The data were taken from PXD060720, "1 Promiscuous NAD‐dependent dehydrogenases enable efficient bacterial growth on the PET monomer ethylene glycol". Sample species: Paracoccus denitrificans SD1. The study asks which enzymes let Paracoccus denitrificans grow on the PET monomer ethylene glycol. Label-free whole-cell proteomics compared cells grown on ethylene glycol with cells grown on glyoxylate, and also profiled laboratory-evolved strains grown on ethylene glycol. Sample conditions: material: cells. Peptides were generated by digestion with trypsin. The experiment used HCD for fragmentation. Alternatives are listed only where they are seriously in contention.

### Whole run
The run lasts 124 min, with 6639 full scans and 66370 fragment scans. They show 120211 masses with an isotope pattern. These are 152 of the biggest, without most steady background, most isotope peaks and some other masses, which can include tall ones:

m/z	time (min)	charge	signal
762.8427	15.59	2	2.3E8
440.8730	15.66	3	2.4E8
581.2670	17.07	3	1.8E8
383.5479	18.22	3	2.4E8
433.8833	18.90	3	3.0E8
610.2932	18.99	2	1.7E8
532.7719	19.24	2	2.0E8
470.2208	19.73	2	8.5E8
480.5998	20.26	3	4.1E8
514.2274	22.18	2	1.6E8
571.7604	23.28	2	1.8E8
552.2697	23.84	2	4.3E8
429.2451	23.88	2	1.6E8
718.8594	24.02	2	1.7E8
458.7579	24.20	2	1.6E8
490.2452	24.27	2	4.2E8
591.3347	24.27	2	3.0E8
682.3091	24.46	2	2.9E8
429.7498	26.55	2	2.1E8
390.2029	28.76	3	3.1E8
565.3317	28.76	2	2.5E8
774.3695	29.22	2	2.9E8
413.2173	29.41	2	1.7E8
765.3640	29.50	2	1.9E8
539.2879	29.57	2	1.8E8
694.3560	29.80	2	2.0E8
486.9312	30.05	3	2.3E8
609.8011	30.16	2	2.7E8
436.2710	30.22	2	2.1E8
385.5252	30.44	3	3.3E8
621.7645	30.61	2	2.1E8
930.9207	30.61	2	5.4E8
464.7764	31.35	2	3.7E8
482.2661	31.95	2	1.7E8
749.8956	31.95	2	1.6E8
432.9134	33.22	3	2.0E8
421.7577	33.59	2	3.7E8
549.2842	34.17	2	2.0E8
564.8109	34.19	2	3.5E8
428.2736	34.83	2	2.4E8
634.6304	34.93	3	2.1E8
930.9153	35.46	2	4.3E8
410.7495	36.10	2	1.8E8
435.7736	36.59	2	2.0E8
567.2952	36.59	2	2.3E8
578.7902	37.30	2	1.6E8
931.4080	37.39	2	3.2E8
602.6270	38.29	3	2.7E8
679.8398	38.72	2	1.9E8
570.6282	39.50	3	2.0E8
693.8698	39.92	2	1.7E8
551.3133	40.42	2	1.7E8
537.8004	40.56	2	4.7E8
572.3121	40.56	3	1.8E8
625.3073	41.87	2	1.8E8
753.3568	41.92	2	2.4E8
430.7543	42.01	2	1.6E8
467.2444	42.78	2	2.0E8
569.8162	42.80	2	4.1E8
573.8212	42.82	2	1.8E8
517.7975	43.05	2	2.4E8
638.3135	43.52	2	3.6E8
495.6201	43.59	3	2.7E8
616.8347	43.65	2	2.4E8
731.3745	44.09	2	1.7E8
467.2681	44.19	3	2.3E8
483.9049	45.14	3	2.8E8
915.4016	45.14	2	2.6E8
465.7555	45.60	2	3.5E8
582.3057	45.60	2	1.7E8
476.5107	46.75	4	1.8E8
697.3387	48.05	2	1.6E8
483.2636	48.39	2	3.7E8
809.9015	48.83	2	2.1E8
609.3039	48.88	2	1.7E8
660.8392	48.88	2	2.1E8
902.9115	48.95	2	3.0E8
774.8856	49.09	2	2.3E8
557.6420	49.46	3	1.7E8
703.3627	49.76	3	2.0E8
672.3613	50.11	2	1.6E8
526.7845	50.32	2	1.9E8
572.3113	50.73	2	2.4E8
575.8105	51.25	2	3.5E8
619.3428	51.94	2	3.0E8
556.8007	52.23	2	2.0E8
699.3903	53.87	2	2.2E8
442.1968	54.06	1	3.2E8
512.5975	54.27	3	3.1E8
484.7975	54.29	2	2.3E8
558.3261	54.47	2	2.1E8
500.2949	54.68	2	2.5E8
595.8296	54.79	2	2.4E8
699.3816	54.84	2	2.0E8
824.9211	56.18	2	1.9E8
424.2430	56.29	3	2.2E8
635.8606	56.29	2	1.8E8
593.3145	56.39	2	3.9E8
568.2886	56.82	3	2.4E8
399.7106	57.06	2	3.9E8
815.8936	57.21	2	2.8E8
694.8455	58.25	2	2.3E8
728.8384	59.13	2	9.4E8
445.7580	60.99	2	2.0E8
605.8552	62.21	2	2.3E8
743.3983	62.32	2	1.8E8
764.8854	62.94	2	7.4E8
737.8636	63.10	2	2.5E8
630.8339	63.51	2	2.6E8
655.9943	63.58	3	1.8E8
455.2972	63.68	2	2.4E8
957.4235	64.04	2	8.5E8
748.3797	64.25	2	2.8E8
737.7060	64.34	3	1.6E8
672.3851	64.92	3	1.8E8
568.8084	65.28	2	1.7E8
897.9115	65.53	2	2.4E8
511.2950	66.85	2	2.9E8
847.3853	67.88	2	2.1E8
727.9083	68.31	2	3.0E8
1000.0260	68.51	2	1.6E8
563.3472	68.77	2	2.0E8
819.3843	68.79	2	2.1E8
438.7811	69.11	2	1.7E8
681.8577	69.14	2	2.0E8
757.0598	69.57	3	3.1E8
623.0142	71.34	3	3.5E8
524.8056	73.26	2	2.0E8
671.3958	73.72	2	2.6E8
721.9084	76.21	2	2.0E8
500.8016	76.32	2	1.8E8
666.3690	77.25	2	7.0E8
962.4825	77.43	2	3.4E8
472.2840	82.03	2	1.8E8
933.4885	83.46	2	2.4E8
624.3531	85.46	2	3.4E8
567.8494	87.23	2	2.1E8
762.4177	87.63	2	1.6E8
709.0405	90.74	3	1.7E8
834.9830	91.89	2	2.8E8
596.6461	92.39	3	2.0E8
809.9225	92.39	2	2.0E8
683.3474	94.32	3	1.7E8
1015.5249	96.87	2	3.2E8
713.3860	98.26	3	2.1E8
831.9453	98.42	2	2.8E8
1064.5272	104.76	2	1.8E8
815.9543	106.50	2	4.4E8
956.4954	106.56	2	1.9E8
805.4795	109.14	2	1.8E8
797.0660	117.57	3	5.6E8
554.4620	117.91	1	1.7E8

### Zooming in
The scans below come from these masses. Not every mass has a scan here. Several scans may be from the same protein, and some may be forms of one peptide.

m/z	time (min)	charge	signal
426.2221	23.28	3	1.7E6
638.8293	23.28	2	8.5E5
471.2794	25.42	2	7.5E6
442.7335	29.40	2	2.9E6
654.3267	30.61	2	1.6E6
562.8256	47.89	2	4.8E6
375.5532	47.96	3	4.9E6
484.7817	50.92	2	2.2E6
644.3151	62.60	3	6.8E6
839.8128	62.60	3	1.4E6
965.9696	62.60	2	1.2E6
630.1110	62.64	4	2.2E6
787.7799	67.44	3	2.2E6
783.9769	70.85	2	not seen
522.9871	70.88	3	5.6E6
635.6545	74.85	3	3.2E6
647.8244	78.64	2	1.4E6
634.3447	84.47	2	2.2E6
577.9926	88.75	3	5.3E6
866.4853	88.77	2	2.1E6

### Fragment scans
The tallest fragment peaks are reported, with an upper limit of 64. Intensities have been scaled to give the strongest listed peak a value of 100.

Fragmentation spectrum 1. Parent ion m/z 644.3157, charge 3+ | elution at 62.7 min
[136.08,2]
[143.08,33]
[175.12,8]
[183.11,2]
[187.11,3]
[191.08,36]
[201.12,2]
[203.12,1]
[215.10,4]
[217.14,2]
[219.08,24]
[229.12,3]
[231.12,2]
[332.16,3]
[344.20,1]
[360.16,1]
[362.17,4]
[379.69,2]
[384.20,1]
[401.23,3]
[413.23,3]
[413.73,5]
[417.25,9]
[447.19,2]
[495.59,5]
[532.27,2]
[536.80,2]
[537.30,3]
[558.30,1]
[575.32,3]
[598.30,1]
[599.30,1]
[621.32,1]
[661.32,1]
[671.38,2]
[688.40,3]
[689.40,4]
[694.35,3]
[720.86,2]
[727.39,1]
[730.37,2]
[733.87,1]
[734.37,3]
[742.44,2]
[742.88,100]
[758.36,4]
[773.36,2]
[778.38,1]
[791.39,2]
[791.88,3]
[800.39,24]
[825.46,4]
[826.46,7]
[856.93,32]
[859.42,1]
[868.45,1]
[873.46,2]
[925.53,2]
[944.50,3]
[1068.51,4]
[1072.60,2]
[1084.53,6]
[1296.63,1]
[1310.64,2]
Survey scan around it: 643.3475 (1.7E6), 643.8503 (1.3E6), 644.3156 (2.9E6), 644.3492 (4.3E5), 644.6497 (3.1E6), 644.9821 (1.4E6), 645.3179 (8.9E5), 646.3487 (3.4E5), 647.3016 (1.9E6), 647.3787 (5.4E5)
Fragment matches: y1 at 175.12, y3 at 417.25, y4 at 532.27, y5 at 661.32, y6 at 758.36, y6^2 at 379.69, y7 at 859.42, y9 at 1084.53, y11^2 at 694.35, y12^2 at 742.88, y13^2 at 800.39, y14^2 at 856.93, b2 at 219.08, b3 at 332.16, b4 at 447.19, y12-H2O^2 at 733.87, y12-NH3^2 at 734.37, y13-H2O^2 at 791.39, y13-NH3^2 at 791.88, a2 at 191.08, int(LD-CO) at 201.12, int(LD) at 229.12, int(MLD) at 360.16, int(PFR) at 401.23, int(PFRPQT) at 727.39
Potential peptides:
- SMLDPFRPQTPEDIER	very high, 99%
From: Peptidase S49 (Pden_2309, A1B4F6)
Likely co-fragmented peptide: VMIAMAIATNPR, 2+, precursor 644.35. Ions: b2 at 231.12, b3 at 344.20, y5 at 558.30, y6 at 671.38, y8 at 873.46, y9 at 944.50

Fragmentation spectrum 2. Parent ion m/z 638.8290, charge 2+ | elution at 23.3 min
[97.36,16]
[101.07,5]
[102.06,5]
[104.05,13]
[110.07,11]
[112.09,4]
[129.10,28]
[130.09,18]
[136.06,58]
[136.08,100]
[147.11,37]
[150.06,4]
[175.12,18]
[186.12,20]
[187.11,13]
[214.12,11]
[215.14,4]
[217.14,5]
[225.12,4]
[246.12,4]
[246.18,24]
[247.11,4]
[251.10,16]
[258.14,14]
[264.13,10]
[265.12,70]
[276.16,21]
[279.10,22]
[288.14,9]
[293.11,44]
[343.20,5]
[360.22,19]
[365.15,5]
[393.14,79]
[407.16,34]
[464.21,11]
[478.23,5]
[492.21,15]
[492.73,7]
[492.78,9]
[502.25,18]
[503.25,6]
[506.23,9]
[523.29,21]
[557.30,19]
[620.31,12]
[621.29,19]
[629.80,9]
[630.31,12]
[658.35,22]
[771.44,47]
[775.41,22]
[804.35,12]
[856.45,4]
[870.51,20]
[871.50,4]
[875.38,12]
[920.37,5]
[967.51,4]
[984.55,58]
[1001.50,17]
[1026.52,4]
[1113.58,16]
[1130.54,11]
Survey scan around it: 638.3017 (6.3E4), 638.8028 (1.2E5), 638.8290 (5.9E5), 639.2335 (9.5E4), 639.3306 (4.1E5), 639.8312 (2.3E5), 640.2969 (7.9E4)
Fragment matches: y1 at 147.11, y2 at 276.16, y4 at 502.25, y5 at 658.35, y6 at 771.44, y7 at 870.51, y8 at 984.55, y8^2 at 492.78, y9 at 1113.58, y9^2 at 557.30, b2 at 293.11, b3 at 407.16, b4 at 506.23, b6 at 775.41, b8 at 1001.50, b9 at 1130.54, y1-H2O at 129.10, y1-NH3 at 130.09, y2-H2O at 258.14, y8-NH3 at 967.51, a2 at 265.12, a4 at 478.23, int(NV-CO) at 186.12, int(NV) at 214.12, imm. E at 102.06, imm. R-NH3 at 112.09, imm. Y at 136.08
Potential peptides:
- YENVLRPEEK	very high, 99%
From: Glutathione S-transferase, N-terminal domain (Pden_3535, A1B7W1)

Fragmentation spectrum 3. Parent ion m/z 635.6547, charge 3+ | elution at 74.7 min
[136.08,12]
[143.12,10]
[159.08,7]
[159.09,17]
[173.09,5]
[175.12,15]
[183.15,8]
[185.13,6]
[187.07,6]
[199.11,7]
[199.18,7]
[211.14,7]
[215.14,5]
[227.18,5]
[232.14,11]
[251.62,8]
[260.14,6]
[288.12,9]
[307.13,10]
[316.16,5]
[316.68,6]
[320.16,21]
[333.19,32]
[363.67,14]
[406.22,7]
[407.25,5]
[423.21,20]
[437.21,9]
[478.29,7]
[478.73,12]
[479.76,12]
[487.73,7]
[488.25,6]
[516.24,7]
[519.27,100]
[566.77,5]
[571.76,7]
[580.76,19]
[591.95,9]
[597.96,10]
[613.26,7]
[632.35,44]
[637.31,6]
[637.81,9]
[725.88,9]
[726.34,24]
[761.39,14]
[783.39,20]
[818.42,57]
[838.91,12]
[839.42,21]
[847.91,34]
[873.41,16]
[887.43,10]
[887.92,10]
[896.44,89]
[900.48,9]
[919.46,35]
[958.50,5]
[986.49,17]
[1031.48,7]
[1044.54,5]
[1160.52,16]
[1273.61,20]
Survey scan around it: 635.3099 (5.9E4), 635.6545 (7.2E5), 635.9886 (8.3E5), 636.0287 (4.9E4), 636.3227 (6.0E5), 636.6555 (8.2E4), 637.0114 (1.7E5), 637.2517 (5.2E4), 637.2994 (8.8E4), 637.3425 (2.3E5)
Fragment matches: y1 at 175.12, y2 at 232.14, y3 at 333.19, y4 at 519.27, y4^2 at 260.14, y5 at 632.35, y5^2 at 316.68, y6 at 761.39, y7 at 818.42, y8 at 919.46, y12^2 at 725.88, y13^2 at 783.39, y14^2 at 847.91, y15^2 at 896.44, y15^3 at 597.96, b2 at 211.14, b6 at 726.34, b6^2 at 363.67, b7 at 839.42, b8 at 986.49, b11 at 1273.61, b11^2 at 637.31, y3-NH3 at 316.16, y4-NH3^2 at 251.62, y14-H2O^2 at 838.91, y15-H2O^2 at 887.43, y15-NH3^2 at 887.92, a2 at 183.15, a8 at 958.50, int(TG) at 159.08, int(GE) at 187.07, int(TGE) at 288.12, int(PEDRD) at 613.26, imm. W at 159.09, b11^2 13C at 637.81
Potential peptides:
- LPEDRDLFTGEIWTGR	very high, 99%
From: Peptidase S49 (Pden_2309, A1B4F6)

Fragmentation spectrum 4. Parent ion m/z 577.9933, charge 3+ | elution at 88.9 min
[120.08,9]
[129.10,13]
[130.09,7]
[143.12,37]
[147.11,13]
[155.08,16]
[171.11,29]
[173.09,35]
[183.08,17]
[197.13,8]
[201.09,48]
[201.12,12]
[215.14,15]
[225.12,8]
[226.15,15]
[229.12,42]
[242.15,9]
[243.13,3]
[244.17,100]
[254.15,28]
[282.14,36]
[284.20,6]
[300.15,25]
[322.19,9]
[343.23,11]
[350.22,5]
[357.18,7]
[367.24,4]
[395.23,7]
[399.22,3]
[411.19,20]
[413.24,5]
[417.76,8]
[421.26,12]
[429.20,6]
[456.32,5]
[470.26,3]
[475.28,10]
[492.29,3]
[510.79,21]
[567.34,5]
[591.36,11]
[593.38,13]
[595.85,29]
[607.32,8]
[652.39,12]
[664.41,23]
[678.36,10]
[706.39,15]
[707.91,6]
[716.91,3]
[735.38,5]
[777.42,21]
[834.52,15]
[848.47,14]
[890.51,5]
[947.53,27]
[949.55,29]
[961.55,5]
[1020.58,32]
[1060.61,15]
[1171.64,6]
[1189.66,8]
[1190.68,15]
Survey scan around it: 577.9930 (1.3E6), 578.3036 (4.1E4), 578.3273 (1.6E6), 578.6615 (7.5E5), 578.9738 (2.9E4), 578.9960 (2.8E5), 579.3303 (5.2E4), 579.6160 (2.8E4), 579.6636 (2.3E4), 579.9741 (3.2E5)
Fragment matches: y1 at 147.11, y2 at 244.17, y3 at 343.23, y4 at 456.32, y5 at 593.38, y6 at 664.41, y8 at 834.52, y8^2 at 417.76, y9 at 949.55, y9^2 at 475.28, y10 at 1020.58, y10^2 at 510.79, y11^2 at 567.34, y12 at 1190.68, y12^2 at 595.85, y13^2 at 652.39, y14^2 at 716.91, b2 at 201.09, b3 at 300.15, b4 at 429.20, y1-H2O at 129.10, y1-NH3 at 130.09, y2-H2O at 226.15, y14-H2O^2 at 707.91, b2-H2O at 183.08, b3-H2O at 282.14, b4-H2O at 411.19, a2 at 173.09, int(AV-CO) at 143.12, int(AV) at 171.11, int(VP) at 197.13, int(VE-CO) at 201.12, int(EL-CO) at 215.14, int(EL-H2O) at 225.12, int(VE) at 229.12, int(GLA) at 242.15, int(EL) at 243.13, int(LGL) at 284.20, int(IAH) at 322.19, int(HLV) at 350.22, int(GLAD) at 357.18, int(VELG) at 399.22, int(AVEL) at 413.24, int(AHLV) at 421.26
Potential peptides:
- EAVELGLADGIAHLVPK	very high, 99%
From: Peptidase S49 (Pden_2309, A1B4F6)

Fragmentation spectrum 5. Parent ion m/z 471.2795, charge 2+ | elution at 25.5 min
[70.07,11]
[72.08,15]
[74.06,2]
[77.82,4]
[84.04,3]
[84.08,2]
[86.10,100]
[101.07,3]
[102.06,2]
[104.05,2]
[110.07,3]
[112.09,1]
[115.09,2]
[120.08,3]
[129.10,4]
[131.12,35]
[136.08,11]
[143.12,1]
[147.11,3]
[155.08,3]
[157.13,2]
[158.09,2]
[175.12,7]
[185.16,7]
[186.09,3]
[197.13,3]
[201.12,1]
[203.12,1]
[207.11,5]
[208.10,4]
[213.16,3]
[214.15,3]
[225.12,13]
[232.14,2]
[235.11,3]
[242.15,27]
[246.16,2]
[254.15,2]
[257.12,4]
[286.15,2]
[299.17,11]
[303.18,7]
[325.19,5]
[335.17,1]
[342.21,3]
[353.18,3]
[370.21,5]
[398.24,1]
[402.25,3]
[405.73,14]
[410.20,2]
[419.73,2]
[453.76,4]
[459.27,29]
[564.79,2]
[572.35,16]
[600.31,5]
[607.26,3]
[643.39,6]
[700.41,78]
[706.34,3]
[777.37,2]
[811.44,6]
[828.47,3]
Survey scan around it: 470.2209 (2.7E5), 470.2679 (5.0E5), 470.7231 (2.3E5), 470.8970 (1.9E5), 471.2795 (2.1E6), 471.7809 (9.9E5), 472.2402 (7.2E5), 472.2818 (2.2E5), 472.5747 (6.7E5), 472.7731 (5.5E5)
Fragment matches: y1 at 175.12, y2 at 232.14, y3 at 303.18, y4 at 402.25, y5 at 459.27, y6 at 572.35, y7 at 643.39, y8 at 700.41, y9 at 828.47, b2 at 242.15, b3 at 299.17, b4 at 370.21, y1-NH3 at 158.09, y3-NH3 at 286.15, y9-NH3 at 811.44, b2-NH3 at 225.12, b4-NH3 at 353.18, a2 at 214.15, a4 at 342.21, int(QG) at 186.09, int(QGA) at 257.12, imm. V at 72.08, imm. Q-NH3 at 84.04, imm. L/I at 86.10, imm. Q at 101.07, imm. R-NH3 at 112.09
Potential peptides:
- LQGAIGVAGR	very high, 99%
From: Peptidase S49 (Pden_2309, A1B4F6)

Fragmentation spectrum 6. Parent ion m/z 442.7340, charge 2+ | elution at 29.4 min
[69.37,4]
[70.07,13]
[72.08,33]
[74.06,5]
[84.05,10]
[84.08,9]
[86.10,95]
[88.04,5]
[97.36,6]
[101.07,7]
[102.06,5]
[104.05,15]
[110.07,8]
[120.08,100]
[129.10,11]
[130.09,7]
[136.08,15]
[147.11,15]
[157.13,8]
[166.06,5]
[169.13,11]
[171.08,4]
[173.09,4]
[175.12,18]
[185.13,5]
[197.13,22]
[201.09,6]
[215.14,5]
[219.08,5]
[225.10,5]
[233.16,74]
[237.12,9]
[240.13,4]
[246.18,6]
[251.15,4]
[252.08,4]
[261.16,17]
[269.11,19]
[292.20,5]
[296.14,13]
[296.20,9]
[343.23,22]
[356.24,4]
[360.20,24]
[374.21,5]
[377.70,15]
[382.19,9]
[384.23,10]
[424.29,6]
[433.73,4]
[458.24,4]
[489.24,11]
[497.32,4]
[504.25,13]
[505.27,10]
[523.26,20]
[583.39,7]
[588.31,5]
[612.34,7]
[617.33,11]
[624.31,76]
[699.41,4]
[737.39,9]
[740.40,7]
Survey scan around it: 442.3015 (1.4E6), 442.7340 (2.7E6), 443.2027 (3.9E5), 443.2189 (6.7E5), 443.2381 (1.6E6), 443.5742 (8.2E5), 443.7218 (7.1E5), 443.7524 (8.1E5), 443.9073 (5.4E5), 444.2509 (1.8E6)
Fragment matches: y1 at 175.12, y3 at 360.20, y4 at 523.26, y5 at 624.31, y6 at 737.39, b2 at 261.16, a2 at 233.16, parent-H2O^2 at 433.73, int(LT-H2O) at 197.13, int(LT) at 215.14, imm. T at 74.06, imm. Q-NH3 at 84.05, imm. L/I at 86.10, imm. Q at 101.07, imm. F at 120.08, imm. Y at 136.08
Potential peptides:
- FLTYGQR	very high, 99%
From: Peptidase S49 (Pden_2309, A1B4F6)
Likely co-fragmented peptide: RGGIIDQVDAQR, 3+, precursor 443.24. Ions: y3 at 374.21, b4 at 384.23, y4 at 489.24, b5 at 497.32, y5 at 588.31, b6 at 612.34

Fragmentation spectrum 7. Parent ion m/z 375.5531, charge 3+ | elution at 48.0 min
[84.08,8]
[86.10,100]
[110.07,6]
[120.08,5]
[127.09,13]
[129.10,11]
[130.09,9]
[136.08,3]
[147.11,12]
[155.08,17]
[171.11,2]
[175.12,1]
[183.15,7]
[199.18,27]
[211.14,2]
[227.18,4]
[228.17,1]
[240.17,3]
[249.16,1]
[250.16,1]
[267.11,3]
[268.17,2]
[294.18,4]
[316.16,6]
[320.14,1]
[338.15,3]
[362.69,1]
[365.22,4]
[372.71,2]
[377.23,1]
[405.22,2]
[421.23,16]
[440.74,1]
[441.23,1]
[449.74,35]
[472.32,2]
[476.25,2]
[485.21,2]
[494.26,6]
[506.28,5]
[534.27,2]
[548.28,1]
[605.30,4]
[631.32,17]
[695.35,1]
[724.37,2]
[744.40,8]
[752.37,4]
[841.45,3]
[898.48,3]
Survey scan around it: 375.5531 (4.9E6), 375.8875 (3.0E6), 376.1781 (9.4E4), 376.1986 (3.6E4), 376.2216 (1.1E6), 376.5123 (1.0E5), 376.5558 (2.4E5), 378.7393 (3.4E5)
Fragment matches: y1 at 147.11, y2 at 294.18, y3 at 365.22, y4 at 494.26, y5 at 631.32, y5^2 at 316.16, y6 at 744.40, y6^2 at 372.71, y7 at 841.45, y7^2 at 421.23, y8 at 898.48, y8^2 at 449.74, y9^2 at 506.28, b2 at 227.18, y1-H2O at 129.10, y1-NH3 at 130.09, y4-H2O at 476.25, y8-H2O^2 at 440.74, y8-NH3^2 at 441.23, a2 at 199.18, int(GP-CO) at 127.09, int(GP) at 155.08, int(LG) at 171.11, int(PI-CO) at 183.15, int(PI) at 211.14, int(HE) at 267.11, int(LGP) at 268.17, int(HEA-H2O) at 320.14, int(HEA) at 338.15, int(GPIH) at 405.22, int(HEAF) at 485.21, int(PIHEA) at 548.28, int(PIHEAF) at 695.35, imm. K-NH3 at 84.08, imm. L/I at 86.10, imm. H at 110.07, imm. F at 120.08
Potential peptides:
- LLGPIHEAFK	very high, 99%
From: Peptidase S49 (Pden_2309, A1B4F6)

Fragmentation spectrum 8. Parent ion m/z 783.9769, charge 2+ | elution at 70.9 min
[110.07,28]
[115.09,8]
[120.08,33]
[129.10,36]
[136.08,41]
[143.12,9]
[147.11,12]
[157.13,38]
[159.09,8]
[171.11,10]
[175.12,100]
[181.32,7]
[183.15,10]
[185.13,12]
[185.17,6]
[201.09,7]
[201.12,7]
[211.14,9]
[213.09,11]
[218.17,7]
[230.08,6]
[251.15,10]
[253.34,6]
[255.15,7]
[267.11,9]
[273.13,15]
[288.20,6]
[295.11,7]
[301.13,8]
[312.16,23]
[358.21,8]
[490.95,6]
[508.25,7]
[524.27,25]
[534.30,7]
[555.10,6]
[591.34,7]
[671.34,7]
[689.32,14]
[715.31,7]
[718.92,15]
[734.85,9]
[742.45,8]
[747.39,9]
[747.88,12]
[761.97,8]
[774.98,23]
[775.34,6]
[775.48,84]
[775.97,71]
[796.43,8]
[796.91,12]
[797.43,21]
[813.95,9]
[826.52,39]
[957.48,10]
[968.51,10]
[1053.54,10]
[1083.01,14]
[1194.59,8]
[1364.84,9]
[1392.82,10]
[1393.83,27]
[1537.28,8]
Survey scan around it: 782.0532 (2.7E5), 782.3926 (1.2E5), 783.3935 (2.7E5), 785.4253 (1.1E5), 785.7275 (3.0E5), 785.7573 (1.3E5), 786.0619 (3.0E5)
Fragment matches: y1 at 175.12, y2 at 288.20, y8 at 826.52, b2 at 211.14, b3 at 358.21, b13 at 1392.82, y13-NH3^2 at 718.92, a2 at 183.15, a13 at 1364.84, parent-H2O^2 at 774.98, parent-NH3^2 at 775.48, imm. F at 120.08
Potential peptides:
- IPFLNRPATVAVLR	high, 90%
From: Peptidase S49 (Pden_2309, A1B4F6)

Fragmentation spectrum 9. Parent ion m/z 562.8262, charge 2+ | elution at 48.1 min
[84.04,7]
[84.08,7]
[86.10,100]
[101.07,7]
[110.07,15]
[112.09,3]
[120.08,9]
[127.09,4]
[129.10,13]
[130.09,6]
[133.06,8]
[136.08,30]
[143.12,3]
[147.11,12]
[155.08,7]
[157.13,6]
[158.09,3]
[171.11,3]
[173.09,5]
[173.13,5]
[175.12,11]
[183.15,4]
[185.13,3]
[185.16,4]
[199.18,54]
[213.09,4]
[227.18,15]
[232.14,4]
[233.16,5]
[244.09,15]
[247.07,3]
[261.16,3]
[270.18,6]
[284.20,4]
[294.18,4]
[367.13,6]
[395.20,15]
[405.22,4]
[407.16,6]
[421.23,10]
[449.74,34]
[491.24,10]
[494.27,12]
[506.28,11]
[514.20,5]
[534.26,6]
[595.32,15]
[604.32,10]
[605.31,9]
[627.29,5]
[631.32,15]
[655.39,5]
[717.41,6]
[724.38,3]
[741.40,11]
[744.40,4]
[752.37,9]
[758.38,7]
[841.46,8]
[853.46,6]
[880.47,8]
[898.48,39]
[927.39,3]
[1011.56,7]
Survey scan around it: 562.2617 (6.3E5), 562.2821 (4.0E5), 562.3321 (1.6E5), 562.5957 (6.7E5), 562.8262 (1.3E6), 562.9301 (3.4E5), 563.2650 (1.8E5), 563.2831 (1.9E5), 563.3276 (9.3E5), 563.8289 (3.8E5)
Same neutral mass as scan 7, at another charge and at about the same time. Recurring here: that scan's y2, y5, y6, y7, y7^2, y8, y8^2 and y9^2.
Fragment matches: y1 at 147.11, y2 at 294.18, y5 at 631.32, y6 at 744.40, y7 at 841.46, y7^2 at 421.23, y8 at 898.48, y8^2 at 449.74, y9 at 1011.56, y9^2 at 506.28, b2 at 227.18, b3 at 284.20, y1-H2O at 129.10, y1-NH3 at 130.09, y8-H2O at 880.47, a2 at 199.18, int(GP-CO) at 127.09, int(LG-CO) at 143.12, int(GP) at 155.08, int(LG) at 171.11, int(GPIH) at 405.22, imm. E-H2O at 84.04, imm. K-NH3 at 84.08, imm. L/I at 86.10, imm. H at 110.07, imm. F at 120.08
Potential peptides:
- LLGPIHEAFK	very high, 99%
From: Peptidase S49 (Pden_2309, A1B4F6)

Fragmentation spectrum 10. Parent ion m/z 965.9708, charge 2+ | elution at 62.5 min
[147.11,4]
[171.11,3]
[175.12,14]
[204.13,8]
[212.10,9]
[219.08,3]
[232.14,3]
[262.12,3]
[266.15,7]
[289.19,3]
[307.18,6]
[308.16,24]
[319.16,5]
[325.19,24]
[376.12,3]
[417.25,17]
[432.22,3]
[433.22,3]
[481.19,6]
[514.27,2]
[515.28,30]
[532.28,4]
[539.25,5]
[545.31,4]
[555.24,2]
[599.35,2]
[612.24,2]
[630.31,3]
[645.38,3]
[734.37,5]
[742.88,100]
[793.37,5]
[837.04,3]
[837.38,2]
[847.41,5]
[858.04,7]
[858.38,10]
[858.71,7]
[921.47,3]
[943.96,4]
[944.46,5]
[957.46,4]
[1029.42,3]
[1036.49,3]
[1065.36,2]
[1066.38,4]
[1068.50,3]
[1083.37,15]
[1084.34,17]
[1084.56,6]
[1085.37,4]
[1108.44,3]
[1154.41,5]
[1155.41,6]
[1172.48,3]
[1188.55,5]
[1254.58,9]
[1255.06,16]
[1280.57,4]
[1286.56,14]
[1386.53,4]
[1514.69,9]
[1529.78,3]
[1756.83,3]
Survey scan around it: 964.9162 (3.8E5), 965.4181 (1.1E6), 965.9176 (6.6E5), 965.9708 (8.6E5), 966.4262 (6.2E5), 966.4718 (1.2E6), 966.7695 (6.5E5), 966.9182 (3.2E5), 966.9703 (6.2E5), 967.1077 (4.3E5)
Same neutral mass as scan 1, at another charge and at about the same time. Recurring here: that scan's b2, y1, y3, y4 and y12^2.
Fragment matches: y1 at 175.12, y3 at 417.25, y4 at 532.28, y12^2 at 742.88, b2 at 219.08, b7 at 847.41, b8 at 944.46, b13 at 1514.69, b15 at 1756.83, y4-H2O at 514.27, y12-NH3^2 at 734.37, parent-NH3^2 at 957.46
Potential peptides:
- SMLDPFRPQTPEDIER	high, 90%
From: Peptidase S49 (Pden_2309, A1B4F6)
Likely co-fragmented peptide: NPIPPTM[Oxidation]WSYNDAIEDDKYDPEAAK, 3+, precursor 966.10. Ions: y1 at 147.11, b2 at 212.10, y3 at 289.19, b3 at 325.19, y5 at 515.28, y6 at 630.31, y7 at 793.37, y8 at 921.47, y9 at 1036.49, y11 at 1280.57

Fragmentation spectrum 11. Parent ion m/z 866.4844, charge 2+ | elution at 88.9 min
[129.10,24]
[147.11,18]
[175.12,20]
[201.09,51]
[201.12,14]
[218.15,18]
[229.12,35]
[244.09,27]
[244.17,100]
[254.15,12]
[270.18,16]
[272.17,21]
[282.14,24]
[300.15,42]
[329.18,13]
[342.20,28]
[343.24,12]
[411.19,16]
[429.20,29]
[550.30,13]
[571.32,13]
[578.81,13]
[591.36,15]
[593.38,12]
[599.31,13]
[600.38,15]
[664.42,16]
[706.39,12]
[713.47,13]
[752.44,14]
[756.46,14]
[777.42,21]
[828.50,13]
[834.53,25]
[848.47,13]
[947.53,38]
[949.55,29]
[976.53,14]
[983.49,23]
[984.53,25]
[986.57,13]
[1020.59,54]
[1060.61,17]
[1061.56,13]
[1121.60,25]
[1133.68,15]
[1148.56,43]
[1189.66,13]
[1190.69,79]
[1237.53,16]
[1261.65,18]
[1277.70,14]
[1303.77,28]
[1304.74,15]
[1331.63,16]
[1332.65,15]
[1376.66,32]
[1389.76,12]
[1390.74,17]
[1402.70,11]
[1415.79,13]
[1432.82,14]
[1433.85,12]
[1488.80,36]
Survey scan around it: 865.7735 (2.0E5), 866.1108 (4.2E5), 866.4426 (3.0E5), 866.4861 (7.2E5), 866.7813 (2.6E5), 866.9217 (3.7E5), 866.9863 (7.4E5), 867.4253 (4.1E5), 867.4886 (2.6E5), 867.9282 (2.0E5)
Same neutral mass as scan 4, in a different charge state and at about the same time. Recurring here: scan 4's y2, y3, y5, y6, y8, y9, y10 and y12.
Fragment matches: y1 at 147.11, y2 at 244.17, y3 at 343.24, y5 at 593.38, y6 at 664.42, y8 at 834.53, y9 at 949.55, y10 at 1020.59, y11 at 1133.68, y12 at 1190.69, y13 at 1303.77, y14 at 1432.82, b2 at 201.09, b3 at 300.15, b4 at 429.20, b6 at 599.31, b14 at 1389.76, b15 at 1488.80, y1-H2O at 129.10, y14-NH3 at 1415.79, b3-H2O at 282.14, b4-H2O at 411.19, b12-H2O at 1121.60, int(VE-CO) at 201.12, int(VE) at 229.12, int(VEL) at 342.20
Potential peptides:
- EAVELGLADGIAHLVPK	very high, 99%
From: Peptidase S49 (Pden_2309, A1B4F6)
Likely co-fragmented peptide: AGDIDLSDDIFGLEPR, 2+, precursor 866.92. Ions: y1 at 175.12, b3 at 244.09, y2 at 272.17, y5 at 571.32, y10 at 1148.56, y12 at 1376.66

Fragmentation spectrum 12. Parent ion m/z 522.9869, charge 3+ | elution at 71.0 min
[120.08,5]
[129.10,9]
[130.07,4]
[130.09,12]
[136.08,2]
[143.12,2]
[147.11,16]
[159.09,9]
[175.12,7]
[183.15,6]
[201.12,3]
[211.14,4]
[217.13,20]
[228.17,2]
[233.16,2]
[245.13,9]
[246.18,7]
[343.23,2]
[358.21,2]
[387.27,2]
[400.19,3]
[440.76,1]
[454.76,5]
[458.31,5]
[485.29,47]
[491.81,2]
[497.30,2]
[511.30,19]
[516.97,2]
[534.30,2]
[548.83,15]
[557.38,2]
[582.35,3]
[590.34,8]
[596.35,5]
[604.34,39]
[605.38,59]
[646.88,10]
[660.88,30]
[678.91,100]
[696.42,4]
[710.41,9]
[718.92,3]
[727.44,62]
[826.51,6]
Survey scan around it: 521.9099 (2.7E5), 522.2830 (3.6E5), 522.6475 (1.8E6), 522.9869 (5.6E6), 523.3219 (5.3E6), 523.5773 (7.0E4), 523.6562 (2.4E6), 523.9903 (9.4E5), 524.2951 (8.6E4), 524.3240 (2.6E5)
Same neutral mass as scan 8, in a different charge state and at about the same time. Recurring here: scan 8's b2, b3, y1 and y8.
Fragment matches: y1 at 175.12, y3 at 387.27, y4 at 458.31, y5 at 557.38, y8 at 826.51, y9^2 at 491.81, y10^2 at 548.83, y11^2 at 605.38, y12^2 at 678.91, y13^2 at 727.44, y13^3 at 485.29, b2 at 211.14, b3 at 358.21, y13-NH3^2 at 718.92, a2 at 183.15, int(TV) at 201.12, int(PF-CO) at 217.13, int(PF) at 245.13, imm. F at 120.08
Potential peptides:
- IPFLNRPATVAVLR	very high, 99%
From: Peptidase S49 (Pden_2309, A1B4F6)

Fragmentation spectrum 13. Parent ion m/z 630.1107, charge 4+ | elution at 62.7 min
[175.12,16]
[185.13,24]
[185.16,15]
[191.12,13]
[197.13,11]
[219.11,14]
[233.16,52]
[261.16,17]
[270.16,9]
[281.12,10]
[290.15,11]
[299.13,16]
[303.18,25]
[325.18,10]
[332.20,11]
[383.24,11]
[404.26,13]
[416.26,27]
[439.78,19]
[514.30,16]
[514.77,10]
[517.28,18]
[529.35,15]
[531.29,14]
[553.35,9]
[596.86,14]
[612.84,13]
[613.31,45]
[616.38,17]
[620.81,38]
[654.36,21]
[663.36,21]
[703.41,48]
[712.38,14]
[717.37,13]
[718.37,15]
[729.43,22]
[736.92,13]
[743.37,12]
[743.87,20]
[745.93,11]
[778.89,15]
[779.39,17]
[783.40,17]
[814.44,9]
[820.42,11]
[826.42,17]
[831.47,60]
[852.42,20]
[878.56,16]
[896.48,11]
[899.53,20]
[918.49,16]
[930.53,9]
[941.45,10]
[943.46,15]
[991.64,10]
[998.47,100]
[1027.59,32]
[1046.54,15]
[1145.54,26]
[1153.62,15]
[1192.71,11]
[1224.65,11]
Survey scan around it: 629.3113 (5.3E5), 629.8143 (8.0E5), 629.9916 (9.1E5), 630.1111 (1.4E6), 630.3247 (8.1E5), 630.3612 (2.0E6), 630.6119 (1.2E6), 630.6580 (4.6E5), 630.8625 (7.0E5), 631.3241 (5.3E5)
Fragment matches: y1 at 175.12, y3 at 303.18, y4 at 416.26, y5 at 529.35, y6 at 616.38, y7 at 703.41, y8 at 831.47, y9 at 930.53, y10 at 1027.59, y10^2 at 514.30, y14^2 at 663.36, b8^2 at 404.26, b9 at 878.56, b9^2 at 439.78, b10 at 991.64, b11^2 at 553.35, b12 at 1192.71, b12^2 at 596.86, b16^2 at 745.93, y8-NH3 at 814.44, y12-H2O at 1153.62, y14-H2O^2 at 654.36, b16-H2O^2 at 736.92, int(NSP-H2O) at 281.12, int(NSP) at 299.13
Potential peptides:
- RKPAAVALALNSPGGSPVQSSLIGAR	very high, 99%
From: Peptidase S49 (Pden_2309, A1B4F6)
Likely co-fragmented peptide: IFGDNVGYAFR, 2+, precursor 629.81. Ions: b2 at 261.16, y5 at 613.31, y6 at 712.38, y7 at 826.42, y8 at 941.45, y9 at 998.47, y10 at 1145.54

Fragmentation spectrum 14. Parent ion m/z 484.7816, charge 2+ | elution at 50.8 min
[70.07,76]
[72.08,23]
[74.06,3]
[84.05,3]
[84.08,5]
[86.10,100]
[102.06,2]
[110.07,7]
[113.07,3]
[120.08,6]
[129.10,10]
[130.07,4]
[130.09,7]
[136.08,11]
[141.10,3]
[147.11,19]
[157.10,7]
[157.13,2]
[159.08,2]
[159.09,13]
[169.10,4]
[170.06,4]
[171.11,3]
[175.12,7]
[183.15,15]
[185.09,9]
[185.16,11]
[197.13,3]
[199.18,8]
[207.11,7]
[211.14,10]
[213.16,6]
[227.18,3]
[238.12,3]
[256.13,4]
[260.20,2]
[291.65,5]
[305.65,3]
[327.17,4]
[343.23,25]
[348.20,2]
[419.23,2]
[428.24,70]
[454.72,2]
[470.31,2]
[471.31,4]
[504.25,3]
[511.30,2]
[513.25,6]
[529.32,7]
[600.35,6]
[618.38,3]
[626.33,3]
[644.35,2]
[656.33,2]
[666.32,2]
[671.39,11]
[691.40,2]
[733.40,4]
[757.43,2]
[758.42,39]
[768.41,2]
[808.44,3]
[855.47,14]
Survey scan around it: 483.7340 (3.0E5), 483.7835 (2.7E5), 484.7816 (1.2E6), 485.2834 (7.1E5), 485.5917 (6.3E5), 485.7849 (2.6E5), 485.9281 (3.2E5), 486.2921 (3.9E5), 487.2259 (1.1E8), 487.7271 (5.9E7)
Fragment matches: y1 at 147.11, y3 at 343.23, y4 at 529.32, y5 at 600.35, y6 at 671.39, y7 at 758.42, y8 at 855.47, y8^2 at 428.24, b2 at 211.14, b6 at 626.33, y1-H2O at 129.10, y1-NH3 at 130.09, y4-H2O at 511.30, y8-H2O^2 at 419.23, a2 at 183.15, int(PS-CO) at 157.10, int(SA) at 159.08, int(PS) at 185.09, int(PV) at 197.13, int(PSA-H2O) at 238.12, int(PSA) at 256.13, int(PSAA) at 327.17, int(PSAAW) at 513.25, imm. P at 70.07, imm. V at 72.08, imm. K-NH3 at 84.08, imm. L/I at 86.10, imm. W at 159.09
Potential peptides:
- LPSAAWPVK	very high, 99%
From: Glutathione S-transferase, N-terminal domain (Pden_3535, A1B7W1)

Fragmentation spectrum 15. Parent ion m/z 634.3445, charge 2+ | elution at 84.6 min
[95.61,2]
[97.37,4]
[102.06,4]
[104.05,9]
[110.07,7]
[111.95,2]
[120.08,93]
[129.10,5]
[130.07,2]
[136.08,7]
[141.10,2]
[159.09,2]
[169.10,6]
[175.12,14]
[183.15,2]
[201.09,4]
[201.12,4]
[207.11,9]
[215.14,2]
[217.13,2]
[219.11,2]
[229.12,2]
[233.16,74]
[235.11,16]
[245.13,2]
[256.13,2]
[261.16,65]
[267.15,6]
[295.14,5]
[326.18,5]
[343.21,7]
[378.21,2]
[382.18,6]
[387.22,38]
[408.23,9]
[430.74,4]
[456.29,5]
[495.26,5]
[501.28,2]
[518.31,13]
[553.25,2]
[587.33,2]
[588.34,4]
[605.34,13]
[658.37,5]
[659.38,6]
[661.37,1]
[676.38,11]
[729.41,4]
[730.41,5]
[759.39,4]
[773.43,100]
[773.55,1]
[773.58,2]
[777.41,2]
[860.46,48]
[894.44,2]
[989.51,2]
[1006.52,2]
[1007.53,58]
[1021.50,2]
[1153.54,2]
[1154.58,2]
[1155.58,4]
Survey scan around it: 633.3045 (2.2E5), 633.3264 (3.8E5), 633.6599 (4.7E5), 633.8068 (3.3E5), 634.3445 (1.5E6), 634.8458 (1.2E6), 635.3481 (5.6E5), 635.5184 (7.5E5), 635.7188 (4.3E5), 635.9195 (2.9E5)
Fragment matches: y1 at 175.12, y4 at 518.31, y5 at 605.34, y6 at 676.38, y7 at 773.43, y7^2 at 387.22, y8 at 860.46, y8^2 at 430.74, y9 at 1007.53, b2 at 261.16, b3 at 408.23, b4 at 495.26, y4-NH3 at 501.28, y5-H2O at 587.33, y6-H2O at 658.37, y7-H2O^2 at 378.21, y9-H2O at 989.51, a2 at 233.16, int(PA-CO) at 141.10, int(PA) at 169.10, int(FS-CO) at 207.11, int(PF-CO) at 217.13, int(FS) at 235.11, int(PF) at 245.13, int(SPA) at 256.13, int(FF-CO) at 267.15, int(FF) at 295.14, int(FFS) at 382.18, imm. F at 120.08
Potential peptides:
- LFFSPASPFVR	very high, 99%
From: Glutathione S-transferase, N-terminal domain (Pden_3535, A1B7W1)

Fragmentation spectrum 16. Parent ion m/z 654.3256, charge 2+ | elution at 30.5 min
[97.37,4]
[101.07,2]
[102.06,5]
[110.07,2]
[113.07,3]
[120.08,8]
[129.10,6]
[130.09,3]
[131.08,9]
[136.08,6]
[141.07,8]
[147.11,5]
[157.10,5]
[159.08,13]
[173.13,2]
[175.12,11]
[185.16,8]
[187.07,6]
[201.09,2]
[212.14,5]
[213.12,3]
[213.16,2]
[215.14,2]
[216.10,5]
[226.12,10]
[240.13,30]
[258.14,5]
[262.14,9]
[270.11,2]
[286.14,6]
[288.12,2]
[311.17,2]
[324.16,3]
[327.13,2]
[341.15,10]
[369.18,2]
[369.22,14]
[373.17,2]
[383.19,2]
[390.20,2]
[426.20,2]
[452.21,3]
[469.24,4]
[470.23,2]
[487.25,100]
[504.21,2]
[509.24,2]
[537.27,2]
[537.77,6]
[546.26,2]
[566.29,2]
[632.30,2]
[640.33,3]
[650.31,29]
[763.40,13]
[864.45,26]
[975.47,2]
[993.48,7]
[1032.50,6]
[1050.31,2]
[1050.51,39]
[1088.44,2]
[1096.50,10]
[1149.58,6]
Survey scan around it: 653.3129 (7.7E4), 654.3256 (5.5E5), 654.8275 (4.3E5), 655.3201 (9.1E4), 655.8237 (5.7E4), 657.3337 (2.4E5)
Fragment matches: y1 at 147.11, y2 at 262.14, y3 at 390.20, y4 at 487.25, y5 at 650.31, y6 at 763.40, y7 at 864.45, y8 at 993.48, y9 at 1050.51, y10 at 1149.58, b2 at 159.08, b3 at 258.14, y1-H2O at 129.10, y1-NH3 at 130.09, y3-NH3 at 373.17, y4-H2O at 469.24, y4-NH3 at 470.23, y5-H2O at 632.30, y9-H2O at 1032.50, y10-H2O^2 at 566.29, b2-H2O at 141.07, b3-H2O at 240.13, b5-H2O at 426.20, b7-H2O at 640.33, a2 at 131.08, int(VG) at 157.10, int(GE) at 187.07, int(TL) at 215.14, int(PQ) at 226.12, int(GET-H2O) at 270.11, int(VGE) at 286.14, int(GET) at 288.12, int(PQD) at 341.15, int(YPQD) at 504.21, imm. Q at 101.07, imm. E at 102.06, imm. Y at 136.08
Potential peptides:
- GTVGETLYPQDK	very high, 99%
From: Glutathione S-transferase, N-terminal domain (Pden_3535, A1B7W1)

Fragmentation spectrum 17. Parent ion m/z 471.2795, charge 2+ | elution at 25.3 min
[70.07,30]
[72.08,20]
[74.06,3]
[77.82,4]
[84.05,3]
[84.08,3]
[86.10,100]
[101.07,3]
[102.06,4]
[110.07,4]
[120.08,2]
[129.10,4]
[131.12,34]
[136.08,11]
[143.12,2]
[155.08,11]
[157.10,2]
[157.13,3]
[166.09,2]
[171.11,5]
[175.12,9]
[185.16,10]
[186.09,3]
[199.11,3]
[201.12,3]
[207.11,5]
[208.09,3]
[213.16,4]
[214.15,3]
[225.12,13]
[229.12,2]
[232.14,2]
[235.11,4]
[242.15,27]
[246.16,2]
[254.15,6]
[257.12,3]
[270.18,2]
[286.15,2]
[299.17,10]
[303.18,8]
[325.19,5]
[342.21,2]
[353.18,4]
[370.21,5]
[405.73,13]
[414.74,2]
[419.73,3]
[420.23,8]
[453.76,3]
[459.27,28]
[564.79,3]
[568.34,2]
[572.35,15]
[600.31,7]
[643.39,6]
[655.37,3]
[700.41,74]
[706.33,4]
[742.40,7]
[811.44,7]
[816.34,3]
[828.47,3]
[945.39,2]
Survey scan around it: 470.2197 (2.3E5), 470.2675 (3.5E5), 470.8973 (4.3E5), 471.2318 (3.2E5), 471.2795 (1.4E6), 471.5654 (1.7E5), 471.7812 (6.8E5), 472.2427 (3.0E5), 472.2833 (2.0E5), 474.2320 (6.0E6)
The same precursor as scan 5 and at about the same time. The peaks in common include that scan's y1, y2, y3, y5, y6, y7, y8 and y9.
Fragment matches: y1 at 175.12, y2 at 232.14, y3 at 303.18, y5 at 459.27, y6 at 572.35, y7 at 643.39, y8 at 700.41, y9 at 828.47, y9^2 at 414.74, b2 at 242.15, b3 at 299.17, b4 at 370.21, y3-NH3 at 286.15, y9-NH3 at 811.44, b2-NH3 at 225.12, b4-NH3 at 353.18, a2 at 214.15, a4 at 342.21, int(GV-CO) at 129.10, int(IG-CO) at 143.12, int(GV) at 157.10, int(IG) at 171.11, int(QG) at 186.09, int(QGA) at 257.12, int(IGV) at 270.18, imm. V at 72.08, imm. Q-NH3 at 84.05, imm. L/I at 86.10, imm. Q at 101.07
Potential peptides:
- LQGAIGVAGR	very high, 99%
From: Peptidase S49 (Pden_2309, A1B4F6)

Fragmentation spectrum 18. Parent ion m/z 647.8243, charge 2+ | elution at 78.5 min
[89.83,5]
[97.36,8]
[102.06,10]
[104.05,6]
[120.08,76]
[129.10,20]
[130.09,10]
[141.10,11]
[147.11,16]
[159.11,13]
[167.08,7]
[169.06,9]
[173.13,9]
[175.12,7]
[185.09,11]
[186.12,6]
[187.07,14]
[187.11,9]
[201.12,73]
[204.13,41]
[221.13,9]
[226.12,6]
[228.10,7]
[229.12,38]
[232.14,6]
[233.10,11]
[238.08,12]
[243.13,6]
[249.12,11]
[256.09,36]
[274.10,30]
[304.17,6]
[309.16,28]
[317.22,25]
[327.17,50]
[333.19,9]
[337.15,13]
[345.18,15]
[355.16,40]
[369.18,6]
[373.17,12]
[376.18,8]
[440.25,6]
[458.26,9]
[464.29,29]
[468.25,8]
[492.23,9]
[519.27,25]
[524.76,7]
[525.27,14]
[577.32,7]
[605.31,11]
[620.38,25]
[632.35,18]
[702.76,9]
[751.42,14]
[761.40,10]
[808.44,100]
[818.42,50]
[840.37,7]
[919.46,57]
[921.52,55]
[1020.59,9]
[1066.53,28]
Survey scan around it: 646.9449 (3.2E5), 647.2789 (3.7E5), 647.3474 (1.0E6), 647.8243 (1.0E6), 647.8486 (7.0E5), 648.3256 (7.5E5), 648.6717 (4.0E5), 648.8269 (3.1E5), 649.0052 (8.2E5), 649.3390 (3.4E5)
Relative to scan 3, this peptide measures about 610.31 Da lighter. Shared peaks include scan 3's y1, y2, y3, y4, y5, y6, y7 and y8. Moved by the same mass: scan 3's b7 to 229.12 (b2 here), b8 to 376.18 (b3 here).
Fragment matches: y1 at 175.12, y2 at 232.14, y3 at 333.19, y4 at 519.27, y5 at 632.35, y6 at 761.40, y7 at 818.42, y8 at 919.46, y9 at 1066.53, b2 at 229.12, b3 at 376.18, y9-H2O^2 at 524.76, a2 at 201.12, imm. E at 102.06, imm. F at 120.08
Potential peptides:
- DLFTGEIWTGR	very high, 99%
From: Peptidase S49 (Pden_2309, A1B4F6)
Likely co-fragmented peptide: EGSVLGMGVFIGK, 2+, precursor 647.35. Ions: y1 at 147.11, b2 at 187.07, y2 at 204.13, b3 at 274.10, y3 at 317.22, b4 at 373.17, y4 at 464.29, y6 at 620.38, y7 at 751.42, y8 at 808.44, y9 at 921.52, y10 at 1020.59

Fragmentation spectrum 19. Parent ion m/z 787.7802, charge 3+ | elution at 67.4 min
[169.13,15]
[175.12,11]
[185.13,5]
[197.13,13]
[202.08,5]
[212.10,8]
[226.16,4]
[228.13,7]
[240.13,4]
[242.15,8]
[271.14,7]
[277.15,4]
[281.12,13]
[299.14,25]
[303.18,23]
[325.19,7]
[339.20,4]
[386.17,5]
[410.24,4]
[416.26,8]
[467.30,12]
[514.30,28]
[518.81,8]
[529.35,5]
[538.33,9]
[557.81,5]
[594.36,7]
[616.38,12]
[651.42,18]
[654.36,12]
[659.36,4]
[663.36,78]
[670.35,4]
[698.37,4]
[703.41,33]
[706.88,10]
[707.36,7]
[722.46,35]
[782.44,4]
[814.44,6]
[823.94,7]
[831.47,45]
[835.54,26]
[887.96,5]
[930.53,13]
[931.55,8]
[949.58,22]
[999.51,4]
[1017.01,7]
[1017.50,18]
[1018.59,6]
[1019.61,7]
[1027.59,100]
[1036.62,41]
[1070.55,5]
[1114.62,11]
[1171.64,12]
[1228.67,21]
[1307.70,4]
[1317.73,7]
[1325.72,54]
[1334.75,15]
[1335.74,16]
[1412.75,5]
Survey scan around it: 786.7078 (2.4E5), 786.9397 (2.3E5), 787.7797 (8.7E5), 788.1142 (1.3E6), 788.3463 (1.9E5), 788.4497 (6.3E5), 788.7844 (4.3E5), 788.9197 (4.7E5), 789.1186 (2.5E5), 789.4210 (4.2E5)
Compared with scan 13, this peptide measures about 156.09 Da lighter. The peaks in common include that scan's y5, y6, y7, y8, y9, y10, y10^2 and y14^2. Shifted by that mass, divided by the ion's charge: that scan's b9 to 722.46 (b8 here), b10 to 835.54 (b9 here), b12 to 1036.62 (b11 here), b12^2 to 518.81 (b11^2 here).
Fragment matches: y1 at 175.12, y3 at 303.18, y4 at 416.26, y5 at 529.35, y6 at 616.38, y7 at 703.41, y8 at 831.47, y9 at 930.53, y10 at 1027.59, y10^2 at 514.30, y11 at 1114.62, y11^2 at 557.81, y12 at 1171.64, y13 at 1228.67, y14 at 1325.72, y14^2 at 663.36, y15 at 1412.75, y15^2 at 706.88, b2 at 226.16, b5 at 467.30, b6 at 538.33, b7 at 651.42, b8 at 722.46, b9 at 835.54, b10 at 949.58, b11 at 1036.62, b11^2 at 518.81, b15 at 1334.75, y8-NH3 at 814.44, y14-H2O at 1307.70, y14-H2O^2 at 654.36, y15-NH3^2 at 698.37, b15-NH3 at 1317.73, b15-NH3^2 at 659.36, int(PV-CO) at 169.13, int(AL) at 185.13, int(PV) at 197.13, int(NS) at 202.08, int(PGG) at 212.10, int(LN) at 228.13, int(PAA) at 240.13, int(AAV) at 242.15, int(NSP-H2O) at 281.12, int(NSP) at 299.14, int(PVQ) at 325.19, int(PAAV) at 339.20, int(PAAVA) at 410.24, b15 13C at 1335.74
Potential peptides:
- KPAAVALALNSPGGSPVQSSLIGAR	very high, 99%
From: Peptidase S49 (Pden_2309, A1B4F6)

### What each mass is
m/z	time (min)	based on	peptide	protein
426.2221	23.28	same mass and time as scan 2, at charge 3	YENVLRPEEK	Glutathione S-transferase, N-terminal domain (A1B7W1)
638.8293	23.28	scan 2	YENVLRPEEK	Glutathione S-transferase, N-terminal domain (A1B7W1)
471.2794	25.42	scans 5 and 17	LQGAIGVAGR	Peptidase S49 (A1B4F6)
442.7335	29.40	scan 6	FLTYGQR	Peptidase S49 (A1B4F6)
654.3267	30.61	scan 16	GTVGETLYPQDK	Glutathione S-transferase, N-terminal domain (A1B7W1)
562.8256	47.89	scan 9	LLGPIHEAFK	Peptidase S49 (A1B4F6)
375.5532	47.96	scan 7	LLGPIHEAFK	Peptidase S49 (A1B4F6)
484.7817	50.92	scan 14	LPSAAWPVK	Glutathione S-transferase, N-terminal domain (A1B7W1)
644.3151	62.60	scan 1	SMLDPFRPQTPEDIER	Peptidase S49 (A1B4F6)
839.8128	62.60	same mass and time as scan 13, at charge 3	RKPAAVALALNSPGGSPVQSSLIGAR	Peptidase S49 (A1B4F6)
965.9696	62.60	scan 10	SMLDPFRPQTPEDIER	Peptidase S49 (A1B4F6)
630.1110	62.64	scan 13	RKPAAVALALNSPGGSPVQSSLIGAR	Peptidase S49 (A1B4F6)
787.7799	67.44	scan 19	KPAAVALALNSPGGSPVQSSLIGAR	Peptidase S49 (A1B4F6)
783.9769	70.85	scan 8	IPFLNRPATVAVLR	Peptidase S49 (A1B4F6)
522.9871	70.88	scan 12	IPFLNRPATVAVLR	Peptidase S49 (A1B4F6)
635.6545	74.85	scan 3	LPEDRDLFTGEIWTGR	Peptidase S49 (A1B4F6)
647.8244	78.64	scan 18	DLFTGEIWTGR	Peptidase S49 (A1B4F6)
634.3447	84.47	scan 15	LFFSPASPFVR	Glutathione S-transferase, N-terminal domain (A1B7W1)
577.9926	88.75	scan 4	EAVELGLADGIAHLVPK	Peptidase S49 (A1B4F6)
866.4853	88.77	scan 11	EAVELGLADGIAHLVPK	Peptidase S49 (A1B4F6)

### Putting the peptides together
- Scans 1, 3, 4, 5, 6, 7, 8, 9, 10, 11, 12, 13, 17, 18 and 19: 10 peptides of Peptidase S49 (Pden_2309, A1B4F6). These scans cover residues 3-26, 47-72, 147-162, 166-175, 186-218 and 229-235 of its 267 residues.
- Scans 2, 14, 15 and 16: 4 peptides of Glutathione S-transferase, N-terminal domain (Pden_3535, A1B7W1). These scans cover residues 5-15, 31-39, 78-89 and 113-122 of its 204 residues.